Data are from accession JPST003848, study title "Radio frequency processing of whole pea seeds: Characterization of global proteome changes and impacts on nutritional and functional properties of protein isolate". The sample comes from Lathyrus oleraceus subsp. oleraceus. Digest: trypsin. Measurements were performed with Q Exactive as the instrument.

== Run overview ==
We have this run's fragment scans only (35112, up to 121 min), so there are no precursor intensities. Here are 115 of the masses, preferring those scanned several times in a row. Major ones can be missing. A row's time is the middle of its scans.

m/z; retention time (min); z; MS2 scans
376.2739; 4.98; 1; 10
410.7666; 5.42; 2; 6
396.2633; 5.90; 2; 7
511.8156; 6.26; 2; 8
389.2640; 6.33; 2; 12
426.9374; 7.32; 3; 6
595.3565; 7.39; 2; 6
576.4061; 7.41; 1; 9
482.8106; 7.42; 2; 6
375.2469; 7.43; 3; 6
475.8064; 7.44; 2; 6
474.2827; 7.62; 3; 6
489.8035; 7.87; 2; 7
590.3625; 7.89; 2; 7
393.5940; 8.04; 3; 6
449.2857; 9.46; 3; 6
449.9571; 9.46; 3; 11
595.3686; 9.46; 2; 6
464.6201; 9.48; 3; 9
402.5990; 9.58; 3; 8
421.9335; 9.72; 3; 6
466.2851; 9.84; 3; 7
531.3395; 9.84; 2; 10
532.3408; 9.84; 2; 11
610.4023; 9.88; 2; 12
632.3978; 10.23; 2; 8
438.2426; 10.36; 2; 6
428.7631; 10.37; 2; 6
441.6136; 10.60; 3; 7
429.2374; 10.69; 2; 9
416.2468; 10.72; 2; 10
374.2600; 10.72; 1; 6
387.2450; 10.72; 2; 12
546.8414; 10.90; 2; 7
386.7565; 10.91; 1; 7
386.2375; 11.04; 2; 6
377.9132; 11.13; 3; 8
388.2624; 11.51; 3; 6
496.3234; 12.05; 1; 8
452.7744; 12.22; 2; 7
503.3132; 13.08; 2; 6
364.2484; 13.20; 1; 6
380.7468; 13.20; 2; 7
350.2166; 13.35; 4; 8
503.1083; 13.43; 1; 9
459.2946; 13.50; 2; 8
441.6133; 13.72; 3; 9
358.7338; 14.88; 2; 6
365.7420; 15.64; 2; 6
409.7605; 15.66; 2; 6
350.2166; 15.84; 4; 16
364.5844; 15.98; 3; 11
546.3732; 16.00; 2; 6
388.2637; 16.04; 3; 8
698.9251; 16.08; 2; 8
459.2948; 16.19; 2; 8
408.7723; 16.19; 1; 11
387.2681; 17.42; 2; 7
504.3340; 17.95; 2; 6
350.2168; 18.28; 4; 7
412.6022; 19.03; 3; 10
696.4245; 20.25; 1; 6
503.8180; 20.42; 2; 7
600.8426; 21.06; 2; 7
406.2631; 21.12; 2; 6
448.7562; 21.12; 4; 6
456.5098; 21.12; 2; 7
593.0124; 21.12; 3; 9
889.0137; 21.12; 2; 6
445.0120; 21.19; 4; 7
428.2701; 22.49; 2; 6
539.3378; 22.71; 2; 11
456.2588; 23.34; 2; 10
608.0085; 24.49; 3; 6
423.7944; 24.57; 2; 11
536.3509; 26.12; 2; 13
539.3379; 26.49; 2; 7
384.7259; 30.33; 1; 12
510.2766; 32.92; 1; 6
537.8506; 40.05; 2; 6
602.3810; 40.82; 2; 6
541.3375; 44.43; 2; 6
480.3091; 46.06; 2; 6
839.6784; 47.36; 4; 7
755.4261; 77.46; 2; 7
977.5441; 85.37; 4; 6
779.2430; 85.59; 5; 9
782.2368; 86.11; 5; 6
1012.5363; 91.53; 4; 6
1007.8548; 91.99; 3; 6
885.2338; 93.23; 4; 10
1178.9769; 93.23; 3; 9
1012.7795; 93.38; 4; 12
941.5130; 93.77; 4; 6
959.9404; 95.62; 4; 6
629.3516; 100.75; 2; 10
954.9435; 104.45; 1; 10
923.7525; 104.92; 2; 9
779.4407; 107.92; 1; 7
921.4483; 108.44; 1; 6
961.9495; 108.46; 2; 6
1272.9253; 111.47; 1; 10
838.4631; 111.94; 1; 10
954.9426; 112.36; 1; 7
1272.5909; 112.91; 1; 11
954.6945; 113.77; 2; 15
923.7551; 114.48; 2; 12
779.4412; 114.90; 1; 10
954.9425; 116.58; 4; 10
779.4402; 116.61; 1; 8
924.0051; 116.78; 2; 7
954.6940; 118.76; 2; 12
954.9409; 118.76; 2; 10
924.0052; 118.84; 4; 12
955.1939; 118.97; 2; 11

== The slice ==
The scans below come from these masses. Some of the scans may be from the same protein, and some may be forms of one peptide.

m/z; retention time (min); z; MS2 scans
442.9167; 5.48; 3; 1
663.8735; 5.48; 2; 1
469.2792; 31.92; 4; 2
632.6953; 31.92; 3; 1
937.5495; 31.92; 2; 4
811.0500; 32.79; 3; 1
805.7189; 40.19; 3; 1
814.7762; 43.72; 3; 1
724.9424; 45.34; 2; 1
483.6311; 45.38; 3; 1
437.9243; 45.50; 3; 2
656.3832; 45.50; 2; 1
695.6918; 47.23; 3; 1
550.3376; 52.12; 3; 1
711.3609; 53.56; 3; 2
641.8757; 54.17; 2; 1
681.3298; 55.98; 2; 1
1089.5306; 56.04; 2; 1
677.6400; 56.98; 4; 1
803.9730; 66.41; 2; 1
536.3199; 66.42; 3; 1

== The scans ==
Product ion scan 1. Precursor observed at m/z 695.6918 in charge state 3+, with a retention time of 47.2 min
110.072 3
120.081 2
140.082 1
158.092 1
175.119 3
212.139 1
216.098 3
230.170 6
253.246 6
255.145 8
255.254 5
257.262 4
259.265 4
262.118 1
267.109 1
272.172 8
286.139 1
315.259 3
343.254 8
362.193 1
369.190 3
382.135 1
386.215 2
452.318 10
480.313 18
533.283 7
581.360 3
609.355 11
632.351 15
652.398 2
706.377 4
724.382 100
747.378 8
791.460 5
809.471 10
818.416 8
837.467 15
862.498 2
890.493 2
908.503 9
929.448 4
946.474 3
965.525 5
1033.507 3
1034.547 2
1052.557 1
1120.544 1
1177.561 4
Potential peptides:
1) (tmt)-LHEDLAGSSQADVFNPR [0.99]
Protein: Cupin type-1 domain-containing protein (KIW84_032049, A0A9D4XTC5)
Fragment ions:
ion	m/z
y1	175.119
y2	272.172
y3	386.215
y4	533.283
y5	632.351
y6	747.378
y7	818.416
y8	946.474
y9	1033.507
y10	1120.544
y11	1177.561
b1	343.254
b2	480.313
b3	609.355
b4	724.382
b5	837.467
b6	908.503
b7	965.525
b8	1052.557
y1-NH3	158.092
y2-NH3	255.145
y3-NH3	369.190
y8-NH3	929.448
b4-H2O	706.377
b6-H2O	890.493
b8-H2O	1034.547
a1	315.259
a2	452.318
a3	581.360
a5	809.471
internal SQ	216.098
internal FN	262.118
internal HE	267.109
internal ADV	286.139
internal HED	382.135
imm. H	110.072
imm. F	120.081
whole tag	230.170

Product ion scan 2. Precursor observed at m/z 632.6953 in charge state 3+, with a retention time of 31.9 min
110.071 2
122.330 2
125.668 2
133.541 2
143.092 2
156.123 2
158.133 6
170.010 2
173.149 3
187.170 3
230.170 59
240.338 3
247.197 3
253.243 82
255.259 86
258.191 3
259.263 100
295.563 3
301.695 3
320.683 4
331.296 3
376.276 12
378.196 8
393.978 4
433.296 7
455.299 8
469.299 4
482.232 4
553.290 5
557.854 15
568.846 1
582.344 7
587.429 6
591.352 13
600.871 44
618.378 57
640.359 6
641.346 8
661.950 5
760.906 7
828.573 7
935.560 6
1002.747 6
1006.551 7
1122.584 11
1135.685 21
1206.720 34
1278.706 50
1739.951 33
Potential peptides:
1) (tmt)-K(tmt)LQSPEDGQGK(tmt), carrying a sodium ion in place of a proton (+21.982 Da) at an undetermined site [0.90]
Protein: Cupin type-1 domain-containing protein (KIW84_032049, A0A9D4XTC5)
Fragment ions:
ion	m/z
y1	376.276
y2	433.296
y4	618.378
b1	587.429
b3	828.573
b6²⁺	582.344
b7	1278.706
b10²⁺	760.906
whole tag	230.170

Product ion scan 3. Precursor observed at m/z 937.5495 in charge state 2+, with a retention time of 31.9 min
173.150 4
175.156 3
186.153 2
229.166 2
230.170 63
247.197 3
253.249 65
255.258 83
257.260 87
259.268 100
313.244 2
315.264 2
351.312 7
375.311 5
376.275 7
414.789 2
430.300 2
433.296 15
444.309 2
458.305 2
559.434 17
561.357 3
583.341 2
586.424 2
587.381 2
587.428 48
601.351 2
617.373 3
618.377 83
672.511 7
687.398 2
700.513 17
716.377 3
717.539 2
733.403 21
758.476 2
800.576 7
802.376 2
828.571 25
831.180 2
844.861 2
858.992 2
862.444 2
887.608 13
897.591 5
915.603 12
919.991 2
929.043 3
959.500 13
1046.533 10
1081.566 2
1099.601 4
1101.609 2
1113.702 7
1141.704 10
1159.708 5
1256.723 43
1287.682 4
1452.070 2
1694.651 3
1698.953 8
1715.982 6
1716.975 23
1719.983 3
Against scan 2, the neutral mass is about 21.98 Da lighter. Shared peaks include that scan's b1, b3, y1, y2 and y4. Moved by the same mass: that scan's b7 to 1256.723.
Potential peptides:
1) (tmt)-K(tmt)LQSPEDGQGK(tmt) [0.99]
Protein: Cupin type-1 domain-containing protein (KIW84_032049, A0A9D4XTC5)
Fragment ions:
ion	m/z
y1	376.275
y2	433.296
y3	561.357
y4	618.377
y5	733.403
y6	862.444
y7	959.500
y8	1046.533
y10	1287.682
b1	587.428
b2	700.513
b3	828.571
b4	915.603
b6	1141.704
b7	1256.723
y4-NH3	601.351
y5-NH3	716.377
b4-H2O	897.591
a1	559.434
a2	672.511
a3	800.576
a4	887.608
a6	1113.702
precursor-NH3²⁺	929.043
whole tag	230.170

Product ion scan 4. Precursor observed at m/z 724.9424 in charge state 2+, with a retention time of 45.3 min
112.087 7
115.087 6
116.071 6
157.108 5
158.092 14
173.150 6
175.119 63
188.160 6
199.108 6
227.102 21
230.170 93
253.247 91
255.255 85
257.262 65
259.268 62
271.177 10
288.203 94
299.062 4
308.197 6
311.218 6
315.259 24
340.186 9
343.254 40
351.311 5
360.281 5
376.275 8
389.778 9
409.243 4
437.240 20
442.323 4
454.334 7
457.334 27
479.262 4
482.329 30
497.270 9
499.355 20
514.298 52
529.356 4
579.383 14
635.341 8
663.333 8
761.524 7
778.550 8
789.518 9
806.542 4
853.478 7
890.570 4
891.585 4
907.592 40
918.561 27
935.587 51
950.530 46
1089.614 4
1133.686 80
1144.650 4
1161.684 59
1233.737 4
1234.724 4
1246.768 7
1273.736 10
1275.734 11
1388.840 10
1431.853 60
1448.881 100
Potential peptides:
1) (tmt)-IRPPLEPEIR [0.99]
Protein: Cupin type-1 domain-containing protein (KIW84_032049, A0A9D4XTC5)
Fragment ions:
ion	m/z
y1	175.119
y2	288.203
y4	514.298
y7	853.478
y8	950.530
b1	343.254
b2	499.355
b5	806.542
b6	935.587
b8	1161.684
y1-H2O	157.108
y1-NH3	158.092
y2-NH3	271.177
y4-NH3	497.270
y9-NH3	1089.614
b2-NH3	482.329
b3-NH3	579.383
b5-NH3	789.518
b6-NH3	918.561
b8-NH3	1144.650
a1	315.259
a5	778.550
a6	907.592
a8	1133.686
precursor	1448.881
internal PPL	308.197
internal PLE	340.186
internal PPLE	437.240
internal PPLEPE	663.333
imm. R-NH3	112.087
whole tag	230.170

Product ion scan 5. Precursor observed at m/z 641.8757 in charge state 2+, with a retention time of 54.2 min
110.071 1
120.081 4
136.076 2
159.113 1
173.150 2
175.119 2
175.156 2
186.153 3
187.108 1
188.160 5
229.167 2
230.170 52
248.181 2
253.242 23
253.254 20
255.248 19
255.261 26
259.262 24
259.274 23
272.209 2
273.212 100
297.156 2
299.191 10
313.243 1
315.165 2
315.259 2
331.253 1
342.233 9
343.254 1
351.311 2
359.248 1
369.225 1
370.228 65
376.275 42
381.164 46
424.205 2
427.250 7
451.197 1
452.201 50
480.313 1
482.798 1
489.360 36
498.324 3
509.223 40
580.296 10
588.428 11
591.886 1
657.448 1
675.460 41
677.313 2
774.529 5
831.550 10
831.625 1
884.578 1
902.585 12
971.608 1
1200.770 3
Potential peptides:
1) [+229.1629]-C[+47.9847]AGVSVLK[+229.1629] [0.40]
Protein: Cupin type-1 domain-containing protein (KIW84_032049, A0A9D4XTC5), if the peptide is right
Fragment ions:
ion	m/z
y1	376.275
y2	489.360
y3	588.428
y4	675.460
y5	774.529
y6	831.550
y7	902.585
b1	381.164
b2	452.201
b3	509.223
y1-NH3	359.248
y4-H2O	657.448
y7-H2O	884.578
b5-H2O	677.313
a2	424.205
internal VS-CO	159.113
internal VS	187.108
internal AGVS	315.165
whole tag	230.170

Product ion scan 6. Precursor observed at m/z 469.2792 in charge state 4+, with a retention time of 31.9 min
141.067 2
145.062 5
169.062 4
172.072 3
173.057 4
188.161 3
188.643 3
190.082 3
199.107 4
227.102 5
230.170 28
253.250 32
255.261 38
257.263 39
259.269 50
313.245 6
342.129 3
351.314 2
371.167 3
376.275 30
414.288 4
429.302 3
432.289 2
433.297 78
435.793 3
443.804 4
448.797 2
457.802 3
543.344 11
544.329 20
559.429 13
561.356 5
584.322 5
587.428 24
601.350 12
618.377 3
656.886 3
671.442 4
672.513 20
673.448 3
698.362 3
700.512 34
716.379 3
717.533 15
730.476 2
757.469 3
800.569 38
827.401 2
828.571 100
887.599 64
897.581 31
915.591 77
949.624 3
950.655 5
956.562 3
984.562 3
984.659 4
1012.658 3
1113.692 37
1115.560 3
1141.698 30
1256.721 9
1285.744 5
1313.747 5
The same neutral mass as scan 3, at another charge and at about the same time. The peaks in common include that scan's b2, b3, b6, b7, y1, y2, y3 and y4.
Potential peptides:
1) (tmt)-K(tmt)LQSPEDGQGK(tmt) [0.99]
Protein: Cupin type-1 domain-containing protein (KIW84_032049, A0A9D4XTC5)
Fragment ions:
ion	m/z
y1	376.275
y1²⁺	188.643
y2	433.297
y3	561.356
y4	618.377
b1	587.428
b2	700.512
b3	828.571
b5	1012.658
b6	1141.698
b7	1256.721
b8	1313.747
y3-H2O	543.344
y3-NH3	544.329
y4-NH3	601.350
y5-NH3	716.379
a1	559.429
a2	672.513
a3	800.569
a5	984.659
a8	1285.744
internal DG-CO	145.062
internal DG	173.057
internal PE-CO	199.107
internal PE	227.102
internal PED	342.129
whole tag	230.170

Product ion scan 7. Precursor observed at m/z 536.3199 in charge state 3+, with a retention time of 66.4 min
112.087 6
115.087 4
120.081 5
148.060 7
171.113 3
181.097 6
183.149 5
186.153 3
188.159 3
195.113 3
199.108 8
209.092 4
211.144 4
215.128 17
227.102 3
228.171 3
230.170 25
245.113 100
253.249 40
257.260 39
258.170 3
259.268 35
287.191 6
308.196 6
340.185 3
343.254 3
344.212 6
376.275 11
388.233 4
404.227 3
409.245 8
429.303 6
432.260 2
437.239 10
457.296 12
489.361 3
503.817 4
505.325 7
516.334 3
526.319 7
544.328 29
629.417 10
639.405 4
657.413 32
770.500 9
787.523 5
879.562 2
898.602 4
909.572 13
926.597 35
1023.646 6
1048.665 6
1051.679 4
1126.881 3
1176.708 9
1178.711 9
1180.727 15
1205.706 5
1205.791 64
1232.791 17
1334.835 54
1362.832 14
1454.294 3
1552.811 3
Potential peptides:
1) (tmt)-GGLSLIRPPLEPE [0.99]
Protein: Cupin type-1 domain-containing protein (KIW84_032049, A0A9D4XTC5)
Fragment ions:
ion	m/z
y1	148.060
y2	245.113
b1	287.191
b2	344.212
b3	457.296
b4	544.328
b5	657.413
b6	770.500
b7	926.597
b8	1023.646
b11	1362.832
y2-H2O	227.102
b4-H2O	526.319
b5-H2O	639.405
b7-NH3	909.572
b8-NH3²⁺	503.817
a3	429.303
a4	516.334
a5	629.417
a7	898.602
a11	1334.835
internal PPL	308.196
internal PLE	340.185
internal PPLE	437.239
imm. R-NH3	112.087
whole tag	230.170

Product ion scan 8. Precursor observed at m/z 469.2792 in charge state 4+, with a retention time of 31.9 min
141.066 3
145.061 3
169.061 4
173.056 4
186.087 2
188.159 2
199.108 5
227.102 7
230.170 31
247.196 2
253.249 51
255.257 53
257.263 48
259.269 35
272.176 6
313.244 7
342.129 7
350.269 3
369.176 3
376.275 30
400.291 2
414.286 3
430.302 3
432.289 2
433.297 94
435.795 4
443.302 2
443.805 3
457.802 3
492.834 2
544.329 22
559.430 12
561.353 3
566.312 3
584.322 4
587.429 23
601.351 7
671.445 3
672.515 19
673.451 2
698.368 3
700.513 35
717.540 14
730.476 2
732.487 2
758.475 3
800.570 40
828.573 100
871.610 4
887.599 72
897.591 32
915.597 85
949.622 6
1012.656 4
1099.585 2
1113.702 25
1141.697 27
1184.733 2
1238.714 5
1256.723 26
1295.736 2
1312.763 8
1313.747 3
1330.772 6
Same precursor as scan 6 and at about the same time. The peaks in common include that scan's b3, b5, b6, b7, b8, y1, y2 and y3.
Potential peptides:
1) (tmt)-K(tmt)LQSPEDGQGK(tmt) [0.99]
Protein: Cupin type-1 domain-containing protein (KIW84_032049, A0A9D4XTC5)
Fragment ions:
ion	m/z
y1	376.275
y2	433.297
y3	561.353
b1	587.429
b2	700.513
b3	828.573
b4	915.597
b5	1012.656
b6	1141.697
b7	1256.723
b8	1313.747
y3-NH3	544.329
y4-NH3	601.351
b4-H2O	897.591
b7-H2O	1238.714
b8-H2O	1295.736
a1	559.430
a2	672.515
a3	800.570
a6	1113.702
internal DG-CO	145.061
internal DG	173.056
internal GQ	186.087
internal PE-CO	199.108
internal PE	227.102
internal PED	342.129
whole tag	230.170

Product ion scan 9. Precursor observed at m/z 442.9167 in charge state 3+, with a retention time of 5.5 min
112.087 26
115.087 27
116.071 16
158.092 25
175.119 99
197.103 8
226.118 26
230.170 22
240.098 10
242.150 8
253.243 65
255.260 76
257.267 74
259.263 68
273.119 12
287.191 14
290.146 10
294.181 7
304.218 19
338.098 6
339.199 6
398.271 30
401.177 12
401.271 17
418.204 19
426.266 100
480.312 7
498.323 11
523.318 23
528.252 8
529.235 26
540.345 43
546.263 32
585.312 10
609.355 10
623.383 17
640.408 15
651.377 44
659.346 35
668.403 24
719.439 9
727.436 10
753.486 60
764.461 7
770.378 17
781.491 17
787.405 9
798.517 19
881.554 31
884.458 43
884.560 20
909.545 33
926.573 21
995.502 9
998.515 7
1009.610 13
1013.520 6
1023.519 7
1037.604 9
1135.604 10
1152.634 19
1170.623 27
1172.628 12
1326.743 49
Potential peptides:
1) (tmt)-GRPQLQQDR [0.90]
Protein: Cupin type-1 domain-containing protein (KIW84_032049, A0A9D4XTC5)
Fragment ions:
ion	m/z
y1	175.119
y2	290.146
y3	418.204
y4	546.263
y5	659.346
y6	787.405
y7	884.458
b1	287.191
b3	540.345
b4	668.403
b5	781.491
b6	909.545
b7	1037.604
b8	1152.634
y1-NH3	158.092
y2-NH3	273.119
y3-NH3	401.177
y4-H2O	528.252
y4-NH3	529.235
y6-NH3	770.378
b2-NH3	426.266
b3-NH3	523.318
b4-NH3	651.377
b5-NH3	764.461
b8-NH3	1135.604
a4	640.408
a6	881.554
a7	1009.610
precursor	1326.743
internal PQ	226.118
internal QL	242.150
internal PQL	339.199
imm. R-NH3	112.087
whole tag	230.170

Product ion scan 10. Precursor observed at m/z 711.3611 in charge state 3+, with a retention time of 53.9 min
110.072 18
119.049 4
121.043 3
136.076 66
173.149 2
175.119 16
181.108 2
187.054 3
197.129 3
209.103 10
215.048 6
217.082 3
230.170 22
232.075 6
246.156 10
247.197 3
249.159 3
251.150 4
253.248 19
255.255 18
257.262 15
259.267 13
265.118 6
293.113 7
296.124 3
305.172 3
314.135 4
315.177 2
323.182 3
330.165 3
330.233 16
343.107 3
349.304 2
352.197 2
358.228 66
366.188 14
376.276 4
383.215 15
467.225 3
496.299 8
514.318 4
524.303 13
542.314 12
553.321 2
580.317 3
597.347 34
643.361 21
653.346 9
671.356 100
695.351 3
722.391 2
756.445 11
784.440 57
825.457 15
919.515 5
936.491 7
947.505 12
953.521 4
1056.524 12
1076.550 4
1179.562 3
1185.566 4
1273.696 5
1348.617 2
Potential peptides:
1) [+229.1629]-QPSELYECQLDTIHAR [0.90]
Protein: Cupin type-1 domain-containing protein (KIW84_032049, A0A9D4XTC5)
Fragment ions:
ion	m/z
y1	175.119
y2	246.156
y3	383.215
y4	496.299
y5	597.347
y7	825.457
y8	953.521
y9	1056.524
y10	1185.566
b1	358.228
b3	542.314
b4	671.356
b5	784.440
b6	947.505
b7	1076.550
b8	1179.562
y3-NH3	366.188
y5-NH3	580.317
y6-NH3	695.351
y8-NH3	936.491
b3-H2O	524.303
b4-H2O	653.346
a1	330.233
a3	514.318
a4	643.361
a5	756.445
internal HA-CO	181.108
internal HA	209.103
internal SE	217.082
internal CQ	232.075
internal IH	251.150
internal YE-CO	265.118
internal YE	293.113
internal PSE-H2O	296.124
internal PSE	314.135
internal SEL	330.165
internal TIH	352.197
internal DTIH	467.225
imm. H	110.072
imm. Y	136.076
whole tag	230.170

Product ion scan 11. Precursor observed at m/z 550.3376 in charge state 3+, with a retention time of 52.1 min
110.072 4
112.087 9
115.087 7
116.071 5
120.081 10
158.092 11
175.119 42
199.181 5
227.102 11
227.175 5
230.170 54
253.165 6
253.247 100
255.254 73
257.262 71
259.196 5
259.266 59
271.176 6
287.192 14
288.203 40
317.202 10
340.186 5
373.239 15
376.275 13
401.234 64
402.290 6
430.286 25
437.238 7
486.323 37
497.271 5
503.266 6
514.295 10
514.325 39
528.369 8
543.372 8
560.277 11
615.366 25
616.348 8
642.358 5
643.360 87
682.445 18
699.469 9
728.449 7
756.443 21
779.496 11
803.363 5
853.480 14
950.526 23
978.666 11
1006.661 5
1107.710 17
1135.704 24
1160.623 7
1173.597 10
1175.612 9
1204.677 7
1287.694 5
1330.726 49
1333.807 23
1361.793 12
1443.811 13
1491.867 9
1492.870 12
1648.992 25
Relative to scan 4, this peptide measures about 200.12 Da heavier. The peaks in common include scan 4's y1, y2, y4, y7 and y8. Shifted by that mass: that scan's b1 to 543.372 (b3 here), b2 to 699.469 (b4 here), b5 to 1006.661 (b7 here), b6 to 1135.704 (b8 here), b8 to 1361.793 (b10 here).
Potential peptides:
1) (tmt)-SLIRPPLEPEIR [0.99]
Protein: Cupin type-1 domain-containing protein (KIW84_032049, A0A9D4XTC5)
Fragment ions:
ion	m/z
y1	175.119
y2	288.203
y4	514.295
y7	853.480
y8	950.526
b1	317.202
b2	430.286
b3	543.372
b4	699.469
b7	1006.661
b8	1135.704
b10	1361.793
y1-NH3	158.092
y2-NH3	271.176
y4-NH3	497.271
b4-NH3	682.445
b5-NH3	779.496
a2	402.290
a7	978.666
a8	1107.710
a10	1333.807
precursor	1648.992
internal PLE	340.186
internal PPLE	437.238
imm. R-NH3	112.087
whole tag	230.170

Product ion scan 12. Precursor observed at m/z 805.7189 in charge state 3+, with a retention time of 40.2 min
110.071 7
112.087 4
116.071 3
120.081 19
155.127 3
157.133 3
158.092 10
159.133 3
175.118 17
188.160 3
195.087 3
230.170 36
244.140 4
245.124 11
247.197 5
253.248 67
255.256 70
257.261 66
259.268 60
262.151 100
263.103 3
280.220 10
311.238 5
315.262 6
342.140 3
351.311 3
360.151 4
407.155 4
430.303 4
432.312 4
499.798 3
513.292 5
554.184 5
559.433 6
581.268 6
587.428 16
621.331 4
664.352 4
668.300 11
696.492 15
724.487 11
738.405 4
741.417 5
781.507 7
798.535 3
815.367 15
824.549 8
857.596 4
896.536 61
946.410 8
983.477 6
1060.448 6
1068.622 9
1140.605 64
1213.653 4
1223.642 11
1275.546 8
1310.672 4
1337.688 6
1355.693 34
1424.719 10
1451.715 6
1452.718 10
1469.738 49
Potential peptides:
1) (tmt)-K(tmt)HGDEDTNNMFSGFDSR [0.99]
Protein: Cupin type-1 domain-containing protein (KIW84_032049, A0A9D4XTC5)
Fragment ions:
ion	m/z
y1	175.118
y2	262.151
y5	581.268
y6	668.300
y7	815.367
y8	946.410
y9	1060.448
y11	1275.546
b1	587.428
b2	724.487
b3	781.507
b4	896.536
b5²⁺	513.292
b6	1140.605
b7²⁺	621.331
b8	1355.693
b9	1469.738
y1-NH3	158.092
y2-H2O	244.140
y2-NH3	245.124
y3-NH3	360.151
b7-H2O	1223.642
b8-H2O	1337.688
b9-H2O	1451.715
b9-NH3	1452.718
a1	559.433
a2	696.492
internal HG	195.087
internal FD	263.103
internal SGFD	407.155
imm. H	110.071
imm. R-NH3	112.087
imm. F	120.081
whole tag	230.170

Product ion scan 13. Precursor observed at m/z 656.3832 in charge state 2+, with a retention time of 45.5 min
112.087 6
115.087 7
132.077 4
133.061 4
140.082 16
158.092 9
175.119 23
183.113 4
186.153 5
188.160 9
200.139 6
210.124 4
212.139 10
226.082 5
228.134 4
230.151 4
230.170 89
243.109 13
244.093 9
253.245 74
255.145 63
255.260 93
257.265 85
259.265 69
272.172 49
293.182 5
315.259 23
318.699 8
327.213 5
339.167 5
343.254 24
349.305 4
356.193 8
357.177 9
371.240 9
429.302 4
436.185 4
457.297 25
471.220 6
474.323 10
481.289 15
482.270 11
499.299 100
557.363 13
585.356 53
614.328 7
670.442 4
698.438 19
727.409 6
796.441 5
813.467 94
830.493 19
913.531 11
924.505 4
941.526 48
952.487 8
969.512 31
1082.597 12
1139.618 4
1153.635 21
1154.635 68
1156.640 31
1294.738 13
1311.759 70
Potential peptides:
1) (tmt)-LNQLDQVPR [0.99]
Protein: Cupin type-1 domain-containing protein (KIW84_032049, A0A9D4XTC5)
Fragment ions:
ion	m/z
y1	175.119
y2	272.172
y3	371.240
y4	499.299
y5	614.328
y6	727.409
y8	969.512
b1	343.254
b2	457.297
b3	585.356
b4	698.438
b5	813.467
b6	941.526
y1-NH3	158.092
y2-NH3	255.145
y4-H2O	481.289
y4-NH3	482.270
y8-NH3	952.487
b5-NH3	796.441
b6-NH3	924.505
a1	315.259
a2	429.302
a3	557.363
a4	670.442
a6	913.531
precursor	1311.759
internal QV-CO	200.139
internal QV	228.134
internal NQ	243.109
internal DQ	244.093
internal NQL	356.193
internal QLD	357.177
internal NQLD	471.220
imm. R-NH3	112.087
whole tag	230.170

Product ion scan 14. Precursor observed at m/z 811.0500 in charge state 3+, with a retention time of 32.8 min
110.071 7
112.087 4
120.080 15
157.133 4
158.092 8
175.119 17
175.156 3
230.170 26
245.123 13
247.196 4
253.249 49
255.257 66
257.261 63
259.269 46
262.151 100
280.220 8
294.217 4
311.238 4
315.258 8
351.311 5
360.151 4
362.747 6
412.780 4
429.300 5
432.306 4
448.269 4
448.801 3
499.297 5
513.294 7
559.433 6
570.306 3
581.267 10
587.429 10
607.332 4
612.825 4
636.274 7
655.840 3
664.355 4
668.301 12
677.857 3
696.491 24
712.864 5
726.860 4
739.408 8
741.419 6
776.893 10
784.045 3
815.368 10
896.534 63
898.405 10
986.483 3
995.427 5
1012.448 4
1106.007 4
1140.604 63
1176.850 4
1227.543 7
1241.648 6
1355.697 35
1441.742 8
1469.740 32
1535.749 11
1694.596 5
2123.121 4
Compared with scan 12, this peptide measures about 15.99 Da heavier. Recurring here: scan 12's b6, b8, b9, y1, y2, y5, y6 and y7.
Potential peptides:
1) (tmt)-K(tmt)HGDEDTNNM(ox)FSGFDSR [0.99]
Protein: Cupin type-1 domain-containing protein (KIW84_032049, A0A9D4XTC5)
Fragment ions:
ion	m/z
y1	175.119
y2	262.151
y5	581.267
y6	668.301
y7	815.368
b1	587.429
b1²⁺	294.217
b2²⁺	362.747
b4	896.534
b5²⁺	513.294
b6	1140.604
b7	1241.648
b8	1355.697
b9	1469.740
y1-NH3	158.092
y2-NH3	245.123
y3-NH3	360.151
y8-CH4SO	898.405
y9-CH4SO	1012.448
y11-CH4SO	1227.543
b9-NH3²⁺	726.860
a1	559.433
a2	696.491
a9	1441.742
imm. H	110.071
imm. R-NH3	112.087
imm. F	120.080
whole tag	230.170

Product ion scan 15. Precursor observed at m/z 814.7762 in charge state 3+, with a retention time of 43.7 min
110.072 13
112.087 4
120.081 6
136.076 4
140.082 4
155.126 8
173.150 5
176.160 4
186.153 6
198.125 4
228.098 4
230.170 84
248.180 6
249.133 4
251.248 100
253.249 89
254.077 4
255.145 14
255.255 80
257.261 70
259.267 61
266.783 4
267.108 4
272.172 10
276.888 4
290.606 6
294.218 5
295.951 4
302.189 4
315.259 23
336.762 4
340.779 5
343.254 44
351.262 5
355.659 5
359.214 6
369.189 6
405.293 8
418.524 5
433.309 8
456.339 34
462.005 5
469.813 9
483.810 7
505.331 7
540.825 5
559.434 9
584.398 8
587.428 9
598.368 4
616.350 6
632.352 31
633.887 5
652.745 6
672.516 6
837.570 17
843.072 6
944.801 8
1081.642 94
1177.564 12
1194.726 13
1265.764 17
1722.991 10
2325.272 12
Compared with scan 1, the neutral mass is about 357.25 Da heavier. Recurring here: that scan's y2, y5 and y11. Shifted by that mass: that scan's b2 to 837.570 (b3 here), b4 to 1081.642 (b5 here), b5 to 1194.726 (b6 here), b6 to 1265.764 (b7 here).
Potential peptides:
1) (tmt)-K(tmt)LHEDLAGSSQADVFNPR [0.90]
Protein: Cupin type-1 domain-containing protein (KIW84_032049, A0A9D4XTC5)
Fragment ions:
ion	m/z
y2	272.172
y5	632.352
y11	1177.564
b1	587.428
b1²⁺	294.218
b3	837.570
b4²⁺	483.810
b5	1081.642
b6	1194.726
b7	1265.764
y2-NH3	255.145
y3-NH3	369.189
a1	559.434
a2	672.516
imm. H	110.072
imm. R-NH3	112.087
imm. F	120.081
whole tag	230.170

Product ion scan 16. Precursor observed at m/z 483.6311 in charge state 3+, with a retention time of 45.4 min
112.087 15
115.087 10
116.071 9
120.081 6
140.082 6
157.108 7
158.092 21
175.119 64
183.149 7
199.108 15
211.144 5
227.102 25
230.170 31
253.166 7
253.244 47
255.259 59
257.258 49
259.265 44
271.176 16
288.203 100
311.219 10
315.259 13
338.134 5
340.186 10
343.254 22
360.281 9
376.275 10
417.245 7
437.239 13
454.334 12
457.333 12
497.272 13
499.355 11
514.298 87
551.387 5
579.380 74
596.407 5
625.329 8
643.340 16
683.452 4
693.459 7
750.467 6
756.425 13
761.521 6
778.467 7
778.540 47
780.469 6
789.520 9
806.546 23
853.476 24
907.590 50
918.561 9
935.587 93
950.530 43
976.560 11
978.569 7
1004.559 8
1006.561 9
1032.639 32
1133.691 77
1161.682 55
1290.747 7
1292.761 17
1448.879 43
Same neutral mass as scan 4, at another charge and at about the same time. Recurring here: scan 4's b5, b6, b8, y1, y2, y4, y7 and y8.
Potential peptides:
1) (tmt)-IRPPLEPEIR [0.99]
Protein: Cupin type-1 domain-containing protein (KIW84_032049, A0A9D4XTC5)
Fragment ions:
ion	m/z
y1	175.119
y2	288.203
y3	417.245
y4	514.298
y5	643.340
y6	756.425
y7	853.476
y8	950.530
b1	343.254
b2	499.355
b3	596.407
b4	693.459
b5	806.546
b6	935.587
b7	1032.639
b8	1161.682
y1-H2O	157.108
y1-NH3	158.092
y2-NH3	271.176
y4-NH3	497.272
y5-H2O	625.329
b3-NH3	579.380
b5-NH3	789.520
b6-NH3	918.561
a1	315.259
a6	907.590
a8	1133.691
precursor	1448.879
internal PL-CO	183.149
internal EP-CO	199.108
internal PL	211.144
internal EP	227.102
internal PLE	340.186
internal PPLE	437.239
imm. R-NH3	112.087
whole tag	230.170

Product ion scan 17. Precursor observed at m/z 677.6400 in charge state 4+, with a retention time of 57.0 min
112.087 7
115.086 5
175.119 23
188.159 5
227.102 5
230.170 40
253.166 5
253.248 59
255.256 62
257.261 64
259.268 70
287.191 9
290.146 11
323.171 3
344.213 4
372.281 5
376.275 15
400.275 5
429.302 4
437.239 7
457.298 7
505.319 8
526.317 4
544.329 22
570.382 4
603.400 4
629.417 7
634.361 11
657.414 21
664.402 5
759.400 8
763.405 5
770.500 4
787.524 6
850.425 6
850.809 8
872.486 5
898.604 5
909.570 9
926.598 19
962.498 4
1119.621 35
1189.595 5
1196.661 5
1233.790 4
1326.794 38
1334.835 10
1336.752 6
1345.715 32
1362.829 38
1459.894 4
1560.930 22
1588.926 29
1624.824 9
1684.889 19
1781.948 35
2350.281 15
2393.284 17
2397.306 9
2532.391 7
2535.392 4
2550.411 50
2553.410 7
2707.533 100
Relative to scan 7, the neutral mass is about 1100.59 Da heavier. The peaks in common include scan 7's b1, b2, b3, b4, b5, b6, b7 and b11. Shifted by that mass: that scan's y2 to 1345.715 (y9 here).
Potential peptides:
1) (tmt)-GGLSLIRPPLEPEIRSEEEK(tmt) [0.99]
Protein: Cupin type-1 domain-containing protein (KIW84_032049, A0A9D4XTC5)
Fragment ions:
ion	m/z
y1	376.275
y2	505.319
y2²⁺	253.166
y3	634.361
y4	763.405
y7	1119.621
y9	1345.715
y12	1684.889
y13	1781.948
b1	287.191
b2	344.213
b3	457.298
b4	544.329
b5	657.414
b6	770.500
b7	926.598
b10	1233.790
b11	1362.829
b12	1459.894
b13	1588.926
b4-H2O	526.317
b7-NH3	909.570
a3	429.302
a5	629.417
a7	898.604
a11	1334.835
a13	1560.930
precursor	2707.533
internal PPLE	437.239
imm. R-NH3	112.087
whole tag	230.170

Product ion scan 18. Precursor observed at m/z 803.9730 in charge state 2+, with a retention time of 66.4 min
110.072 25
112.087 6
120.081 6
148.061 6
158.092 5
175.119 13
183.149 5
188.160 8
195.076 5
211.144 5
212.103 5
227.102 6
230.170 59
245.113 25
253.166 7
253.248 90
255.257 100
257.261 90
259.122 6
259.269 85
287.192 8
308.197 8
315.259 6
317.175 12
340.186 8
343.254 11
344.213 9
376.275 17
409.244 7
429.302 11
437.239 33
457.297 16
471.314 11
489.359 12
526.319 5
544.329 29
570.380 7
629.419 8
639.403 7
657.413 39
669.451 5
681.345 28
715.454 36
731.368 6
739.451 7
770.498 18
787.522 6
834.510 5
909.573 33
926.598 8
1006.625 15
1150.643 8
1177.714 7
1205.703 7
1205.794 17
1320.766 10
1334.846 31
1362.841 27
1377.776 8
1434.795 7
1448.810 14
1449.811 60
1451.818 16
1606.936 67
Same neutral mass as scan 7, in a different charge state and at about the same time. The peaks in common include scan 7's b3, b4, b5, b6, b7, b11, y1 and y2.
Potential peptides:
1) (tmt)-GGLSLIRPPLEPE [0.99]
Protein: Cupin type-1 domain-containing protein (KIW84_032049, A0A9D4XTC5)
Fragment ions:
ion	m/z
y1	148.061
y2	245.113
y6	681.345
y10	1150.643
b1	287.192
b2	344.213
b3	457.297
b4	544.329
b5	657.413
b6	770.498
b7	926.598
b11	1362.841
y2-H2O	227.102
b4-H2O	526.319
b5-H2O	639.403
b7-NH3	909.573
b8-NH3	1006.625
a3	429.302
a5	629.419
precursor	1606.936
internal PPL	308.197
internal PLE	340.186
internal PPLE	437.239
imm. R-NH3	112.087
whole tag	230.170

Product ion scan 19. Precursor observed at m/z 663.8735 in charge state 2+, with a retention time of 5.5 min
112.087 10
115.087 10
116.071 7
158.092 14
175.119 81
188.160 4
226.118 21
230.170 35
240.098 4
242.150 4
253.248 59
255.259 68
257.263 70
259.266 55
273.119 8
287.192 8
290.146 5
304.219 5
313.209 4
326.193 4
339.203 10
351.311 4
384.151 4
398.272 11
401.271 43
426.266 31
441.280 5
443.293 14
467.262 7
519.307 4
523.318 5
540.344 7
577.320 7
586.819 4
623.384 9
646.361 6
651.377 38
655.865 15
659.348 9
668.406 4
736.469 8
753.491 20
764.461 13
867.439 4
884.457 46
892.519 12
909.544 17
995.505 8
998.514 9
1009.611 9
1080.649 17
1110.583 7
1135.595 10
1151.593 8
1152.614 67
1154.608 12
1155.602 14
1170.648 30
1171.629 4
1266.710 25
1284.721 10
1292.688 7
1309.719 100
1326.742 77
Same neutral mass as scan 9, at another charge and at about the same time. The peaks in common include scan 9's b1, b3, b4, b6, y1, y2, y5 and y7.
Potential peptides:
1) (tmt)-GRPQLQQDR [0.99]
Protein: Cupin type-1 domain-containing protein (KIW84_032049, A0A9D4XTC5)
Fragment ions:
ion	m/z
y1	175.119
y2	290.146
y5	659.348
y7	884.457
b1	287.192
b2	443.293
b3	540.344
b4	668.406
b6	909.544
b7²⁺	519.307
y1-NH3	158.092
y2-NH3	273.119
y7-NH3	867.439
b2-NH3	426.266
b3-NH3	523.318
b4-NH3	651.377
b4-NH3²⁺	326.193
b5-NH3	764.461
b6-NH3	892.519
precursor	1326.742
internal PQL	339.203
internal PQLQ	467.262
imm. R-NH3	112.087
whole tag	230.170

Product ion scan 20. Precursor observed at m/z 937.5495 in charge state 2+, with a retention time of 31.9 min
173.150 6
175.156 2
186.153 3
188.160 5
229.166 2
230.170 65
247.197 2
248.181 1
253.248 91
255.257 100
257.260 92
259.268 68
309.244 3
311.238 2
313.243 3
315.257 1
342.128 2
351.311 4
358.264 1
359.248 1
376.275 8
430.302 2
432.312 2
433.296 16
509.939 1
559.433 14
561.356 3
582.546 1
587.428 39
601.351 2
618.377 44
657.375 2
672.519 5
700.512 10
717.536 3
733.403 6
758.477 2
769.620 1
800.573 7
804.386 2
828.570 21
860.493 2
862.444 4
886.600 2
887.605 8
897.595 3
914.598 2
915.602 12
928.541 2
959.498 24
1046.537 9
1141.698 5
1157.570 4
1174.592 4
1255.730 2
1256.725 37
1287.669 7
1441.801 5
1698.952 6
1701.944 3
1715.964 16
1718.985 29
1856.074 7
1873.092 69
Same precursor as scan 3 and at about the same time. Recurring here: scan 3's y2, y3, y4, y5, y6, y7, y8 and y10.
Potential peptides:
1) (tmt)-K(tmt)LQSPEDGQGK(tmt) [0.99]
Protein: Cupin type-1 domain-containing protein (KIW84_032049, A0A9D4XTC5)
Fragment ions:
ion	m/z
y1	376.275
y2	433.296
y3	561.356
y4	618.377
y5	733.403
y6	862.444
y7	959.498
y8	1046.537
y9	1174.592
y10	1287.669
b1	587.428
b2	700.512
b3	828.570
b4	915.602
b6	1141.698
b7	1256.725
b8²⁺	657.375
b9	1441.801
y1-H2O	358.264
y1-NH3	359.248
y4-NH3	601.351
y9-NH3	1157.570
b4-H2O	897.595
a1	559.433
a2	672.519
a3	800.573
a4	887.605
precursor-H2O²⁺	928.541
internal PED	342.128
whole tag	230.170

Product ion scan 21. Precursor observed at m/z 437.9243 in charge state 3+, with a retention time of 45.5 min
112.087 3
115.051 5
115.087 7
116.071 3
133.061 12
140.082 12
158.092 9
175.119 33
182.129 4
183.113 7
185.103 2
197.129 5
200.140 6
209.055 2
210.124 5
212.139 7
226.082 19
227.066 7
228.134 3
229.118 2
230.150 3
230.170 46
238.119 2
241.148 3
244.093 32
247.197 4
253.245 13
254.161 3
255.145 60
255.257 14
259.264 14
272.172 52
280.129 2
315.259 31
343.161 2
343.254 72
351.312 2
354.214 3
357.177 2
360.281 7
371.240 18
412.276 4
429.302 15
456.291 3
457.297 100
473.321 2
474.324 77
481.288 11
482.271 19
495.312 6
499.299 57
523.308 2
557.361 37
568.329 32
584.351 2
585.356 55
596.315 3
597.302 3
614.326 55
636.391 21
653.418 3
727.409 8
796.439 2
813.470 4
The same neutral mass as scan 13, at another charge and at about the same time. Recurring here: scan 13's b3, b5, y1, y2, y3, y4, y5 and y6.
Potential peptides:
1) (tmt)-LNQLDQVPR [0.99]
Protein: Cupin type-1 domain-containing protein (KIW84_032049, A0A9D4XTC5)
Fragment ions:
ion	m/z
y1	175.119
y2	272.172
y3	371.240
y4	499.299
y5	614.326
y6	727.409
b1	343.254
b2	457.297
b3	585.356
b5	813.470
y1-NH3	158.092
y2-H2O	254.161
y2-NH3	255.145
y3-NH3	354.214
y4-H2O	481.288
y4-NH3	482.271
y5-H2O	596.315
y5-NH3	597.302
b3-NH3	568.329
b5-NH3	796.439
a1	315.259
a2	429.302
a3	557.361
internal VP	197.129
internal QV-CO	200.140
internal QV	228.134
internal LD	229.118
internal DQ	244.093
internal DQV	343.161
internal QLD	357.177
imm. R-NH3	112.087
whole tag	230.170

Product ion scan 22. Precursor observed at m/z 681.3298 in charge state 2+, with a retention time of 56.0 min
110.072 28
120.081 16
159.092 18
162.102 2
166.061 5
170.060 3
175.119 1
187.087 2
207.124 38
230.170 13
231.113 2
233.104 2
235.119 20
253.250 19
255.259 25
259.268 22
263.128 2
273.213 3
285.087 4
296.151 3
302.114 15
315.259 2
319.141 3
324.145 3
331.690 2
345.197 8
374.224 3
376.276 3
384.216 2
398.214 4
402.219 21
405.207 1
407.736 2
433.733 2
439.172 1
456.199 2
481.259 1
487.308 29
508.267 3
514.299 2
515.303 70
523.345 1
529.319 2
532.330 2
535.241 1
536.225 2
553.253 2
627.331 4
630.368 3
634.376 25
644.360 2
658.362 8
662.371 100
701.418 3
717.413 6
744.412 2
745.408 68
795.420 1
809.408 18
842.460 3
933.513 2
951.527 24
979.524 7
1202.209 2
Potential peptides:
1) (tmt)-DGIFM(ox)PHWN [0.99]
Protein: Cupin type-1 domain-containing protein (KIW84_032049, A0A9D4XTC5)
Fragment ions:
ion	m/z
y2	319.141
y3	456.199
y4	553.253
b1	345.197
b2	402.219
b3	515.303
b4	662.371
b5	809.408
y2-NH3	302.114
y3-NH3	439.172
y4-H2O	535.241
y4-NH3	536.225
b4-H2O	644.360
b5-CH4SO	745.408
b6-CH4SO	842.460
b7-CH4SO	979.524
a2	374.224
a3	487.308
a4	634.376
internal PH-CO	207.124
internal PH	235.119
internal HW-CO	296.151
internal HW	324.145
imm. H	110.072
imm. F	120.081
imm. W	159.092
whole tag	230.170

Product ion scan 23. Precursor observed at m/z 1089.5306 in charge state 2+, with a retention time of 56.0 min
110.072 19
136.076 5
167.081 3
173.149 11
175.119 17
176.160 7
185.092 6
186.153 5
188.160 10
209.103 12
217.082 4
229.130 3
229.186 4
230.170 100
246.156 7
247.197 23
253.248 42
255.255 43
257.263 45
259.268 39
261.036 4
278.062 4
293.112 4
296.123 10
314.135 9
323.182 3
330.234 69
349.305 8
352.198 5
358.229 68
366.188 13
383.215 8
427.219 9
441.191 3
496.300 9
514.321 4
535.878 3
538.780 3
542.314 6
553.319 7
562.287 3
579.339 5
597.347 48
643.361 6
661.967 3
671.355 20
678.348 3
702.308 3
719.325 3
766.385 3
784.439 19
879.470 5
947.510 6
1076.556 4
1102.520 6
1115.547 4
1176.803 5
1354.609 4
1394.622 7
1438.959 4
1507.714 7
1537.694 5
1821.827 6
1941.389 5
Relative to scan 10, this peptide measures about 45.99 Da heavier. The peaks in common include that scan's b5, b6, b7, y1, y2, y3, y4 and y5. Moved by the same mass: that scan's y9 to 1102.520.
Potential peptides:
1) [+229.1629]-QPSELYEC[+45.9877]QLDTIHAR [0.90]
Protein: Cupin type-1 domain-containing protein (KIW84_032049, A0A9D4XTC5)
Fragment ions:
ion	m/z
y1	175.119
y2	246.156
y3	383.215
y4	496.300
y5	597.347
y9	1102.520
y11	1394.622
y12	1507.714
b1	358.229
b3	542.314
b4	671.355
b5	784.439
b6	947.510
b7	1076.556
y2-NH3	229.130
y3-NH3	366.188
y5-H2O	579.339
a1	330.234
a3	514.321
a4	643.361
internal PS-H2O	167.081
internal PS	185.092
internal HA	209.103
internal SE	217.082
internal C[+45.9877]Q	278.062
internal YE	293.112
internal PSE-H2O	296.123
internal PSE	314.135
internal TIH	352.198
internal PSEL	427.219
internal PSELYE	719.325
imm. H	110.072
imm. Y	136.076
whole tag	230.170

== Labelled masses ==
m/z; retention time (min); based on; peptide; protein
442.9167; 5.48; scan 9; (tmt)-GRPQLQQDR; Cupin type-1 domain-containing protein (A0A9D4XTC5)
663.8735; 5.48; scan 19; (tmt)-GRPQLQQDR; Cupin type-1 domain-containing protein (A0A9D4XTC5)
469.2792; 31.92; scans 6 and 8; (tmt)-K(tmt)LQSPEDGQGK(tmt); Cupin type-1 domain-containing protein (A0A9D4XTC5)
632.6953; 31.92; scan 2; (tmt)-K(tmt)LQSPEDGQGK(tmt) plus a sodium ion in place of a proton (+21.982 Da), site not determined; Cupin type-1 domain-containing protein (A0A9D4XTC5)
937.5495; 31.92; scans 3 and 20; (tmt)-K(tmt)LQSPEDGQGK(tmt); Cupin type-1 domain-containing protein (A0A9D4XTC5)
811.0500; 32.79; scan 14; (tmt)-K(tmt)HGDEDTNNM(ox)FSGFDSR; Cupin type-1 domain-containing protein (A0A9D4XTC5)
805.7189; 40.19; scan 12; (tmt)-K(tmt)HGDEDTNNMFSGFDSR; Cupin type-1 domain-containing protein (A0A9D4XTC5)
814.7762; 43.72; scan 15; (tmt)-K(tmt)LHEDLAGSSQADVFNPR; Cupin type-1 domain-containing protein (A0A9D4XTC5)
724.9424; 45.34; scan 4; (tmt)-IRPPLEPEIR; Cupin type-1 domain-containing protein (A0A9D4XTC5)
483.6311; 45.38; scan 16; (tmt)-IRPPLEPEIR; Cupin type-1 domain-containing protein (A0A9D4XTC5)
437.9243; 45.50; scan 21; (tmt)-LNQLDQVPR; Cupin type-1 domain-containing protein (A0A9D4XTC5)
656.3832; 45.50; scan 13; (tmt)-LNQLDQVPR; Cupin type-1 domain-containing protein (A0A9D4XTC5)
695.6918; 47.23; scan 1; (tmt)-LHEDLAGSSQADVFNPR; Cupin type-1 domain-containing protein (A0A9D4XTC5)
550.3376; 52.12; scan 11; (tmt)-SLIRPPLEPEIR; Cupin type-1 domain-containing protein (A0A9D4XTC5)
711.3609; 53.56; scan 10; [+229.1629]-QPSELYECQLDTIHAR; Cupin type-1 domain-containing protein (A0A9D4XTC5)
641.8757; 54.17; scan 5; [+229.1629]-C[+47.9847]AGVSVLK[+229.1629] (only a guess); Cupin type-1 domain-containing protein (A0A9D4XTC5), if the peptide is right
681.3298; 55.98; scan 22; (tmt)-DGIFM(ox)PHWN; Cupin type-1 domain-containing protein (A0A9D4XTC5)
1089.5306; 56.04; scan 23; [+229.1629]-QPSELYEC[+45.9877]QLDTIHAR; Cupin type-1 domain-containing protein (A0A9D4XTC5)
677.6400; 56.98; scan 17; (tmt)-GGLSLIRPPLEPEIRSEEEK(tmt); Cupin type-1 domain-containing protein (A0A9D4XTC5)
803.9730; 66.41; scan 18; (tmt)-GGLSLIRPPLEPE; Cupin type-1 domain-containing protein (A0A9D4XTC5)
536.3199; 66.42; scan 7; (tmt)-GGLSLIRPPLEPE; Cupin type-1 domain-containing protein (A0A9D4XTC5)

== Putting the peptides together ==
- Scans 1, 2, 3, 4, 6, 7, 8, 9, 10, 11, 12, 13, 14, 15, 16, 17, 18, 19, 20, 21, 22 and 23: 12 peptides of Cupin type-1 domain-containing protein (KIW84_032049, A0A9D4XTC5). These scans cover residues 30-45, 126-134, 177-185, 205-221, 236-246, 254-273, 388-405 and 435-443 of its 566 residues. Scan 5 may belong here too.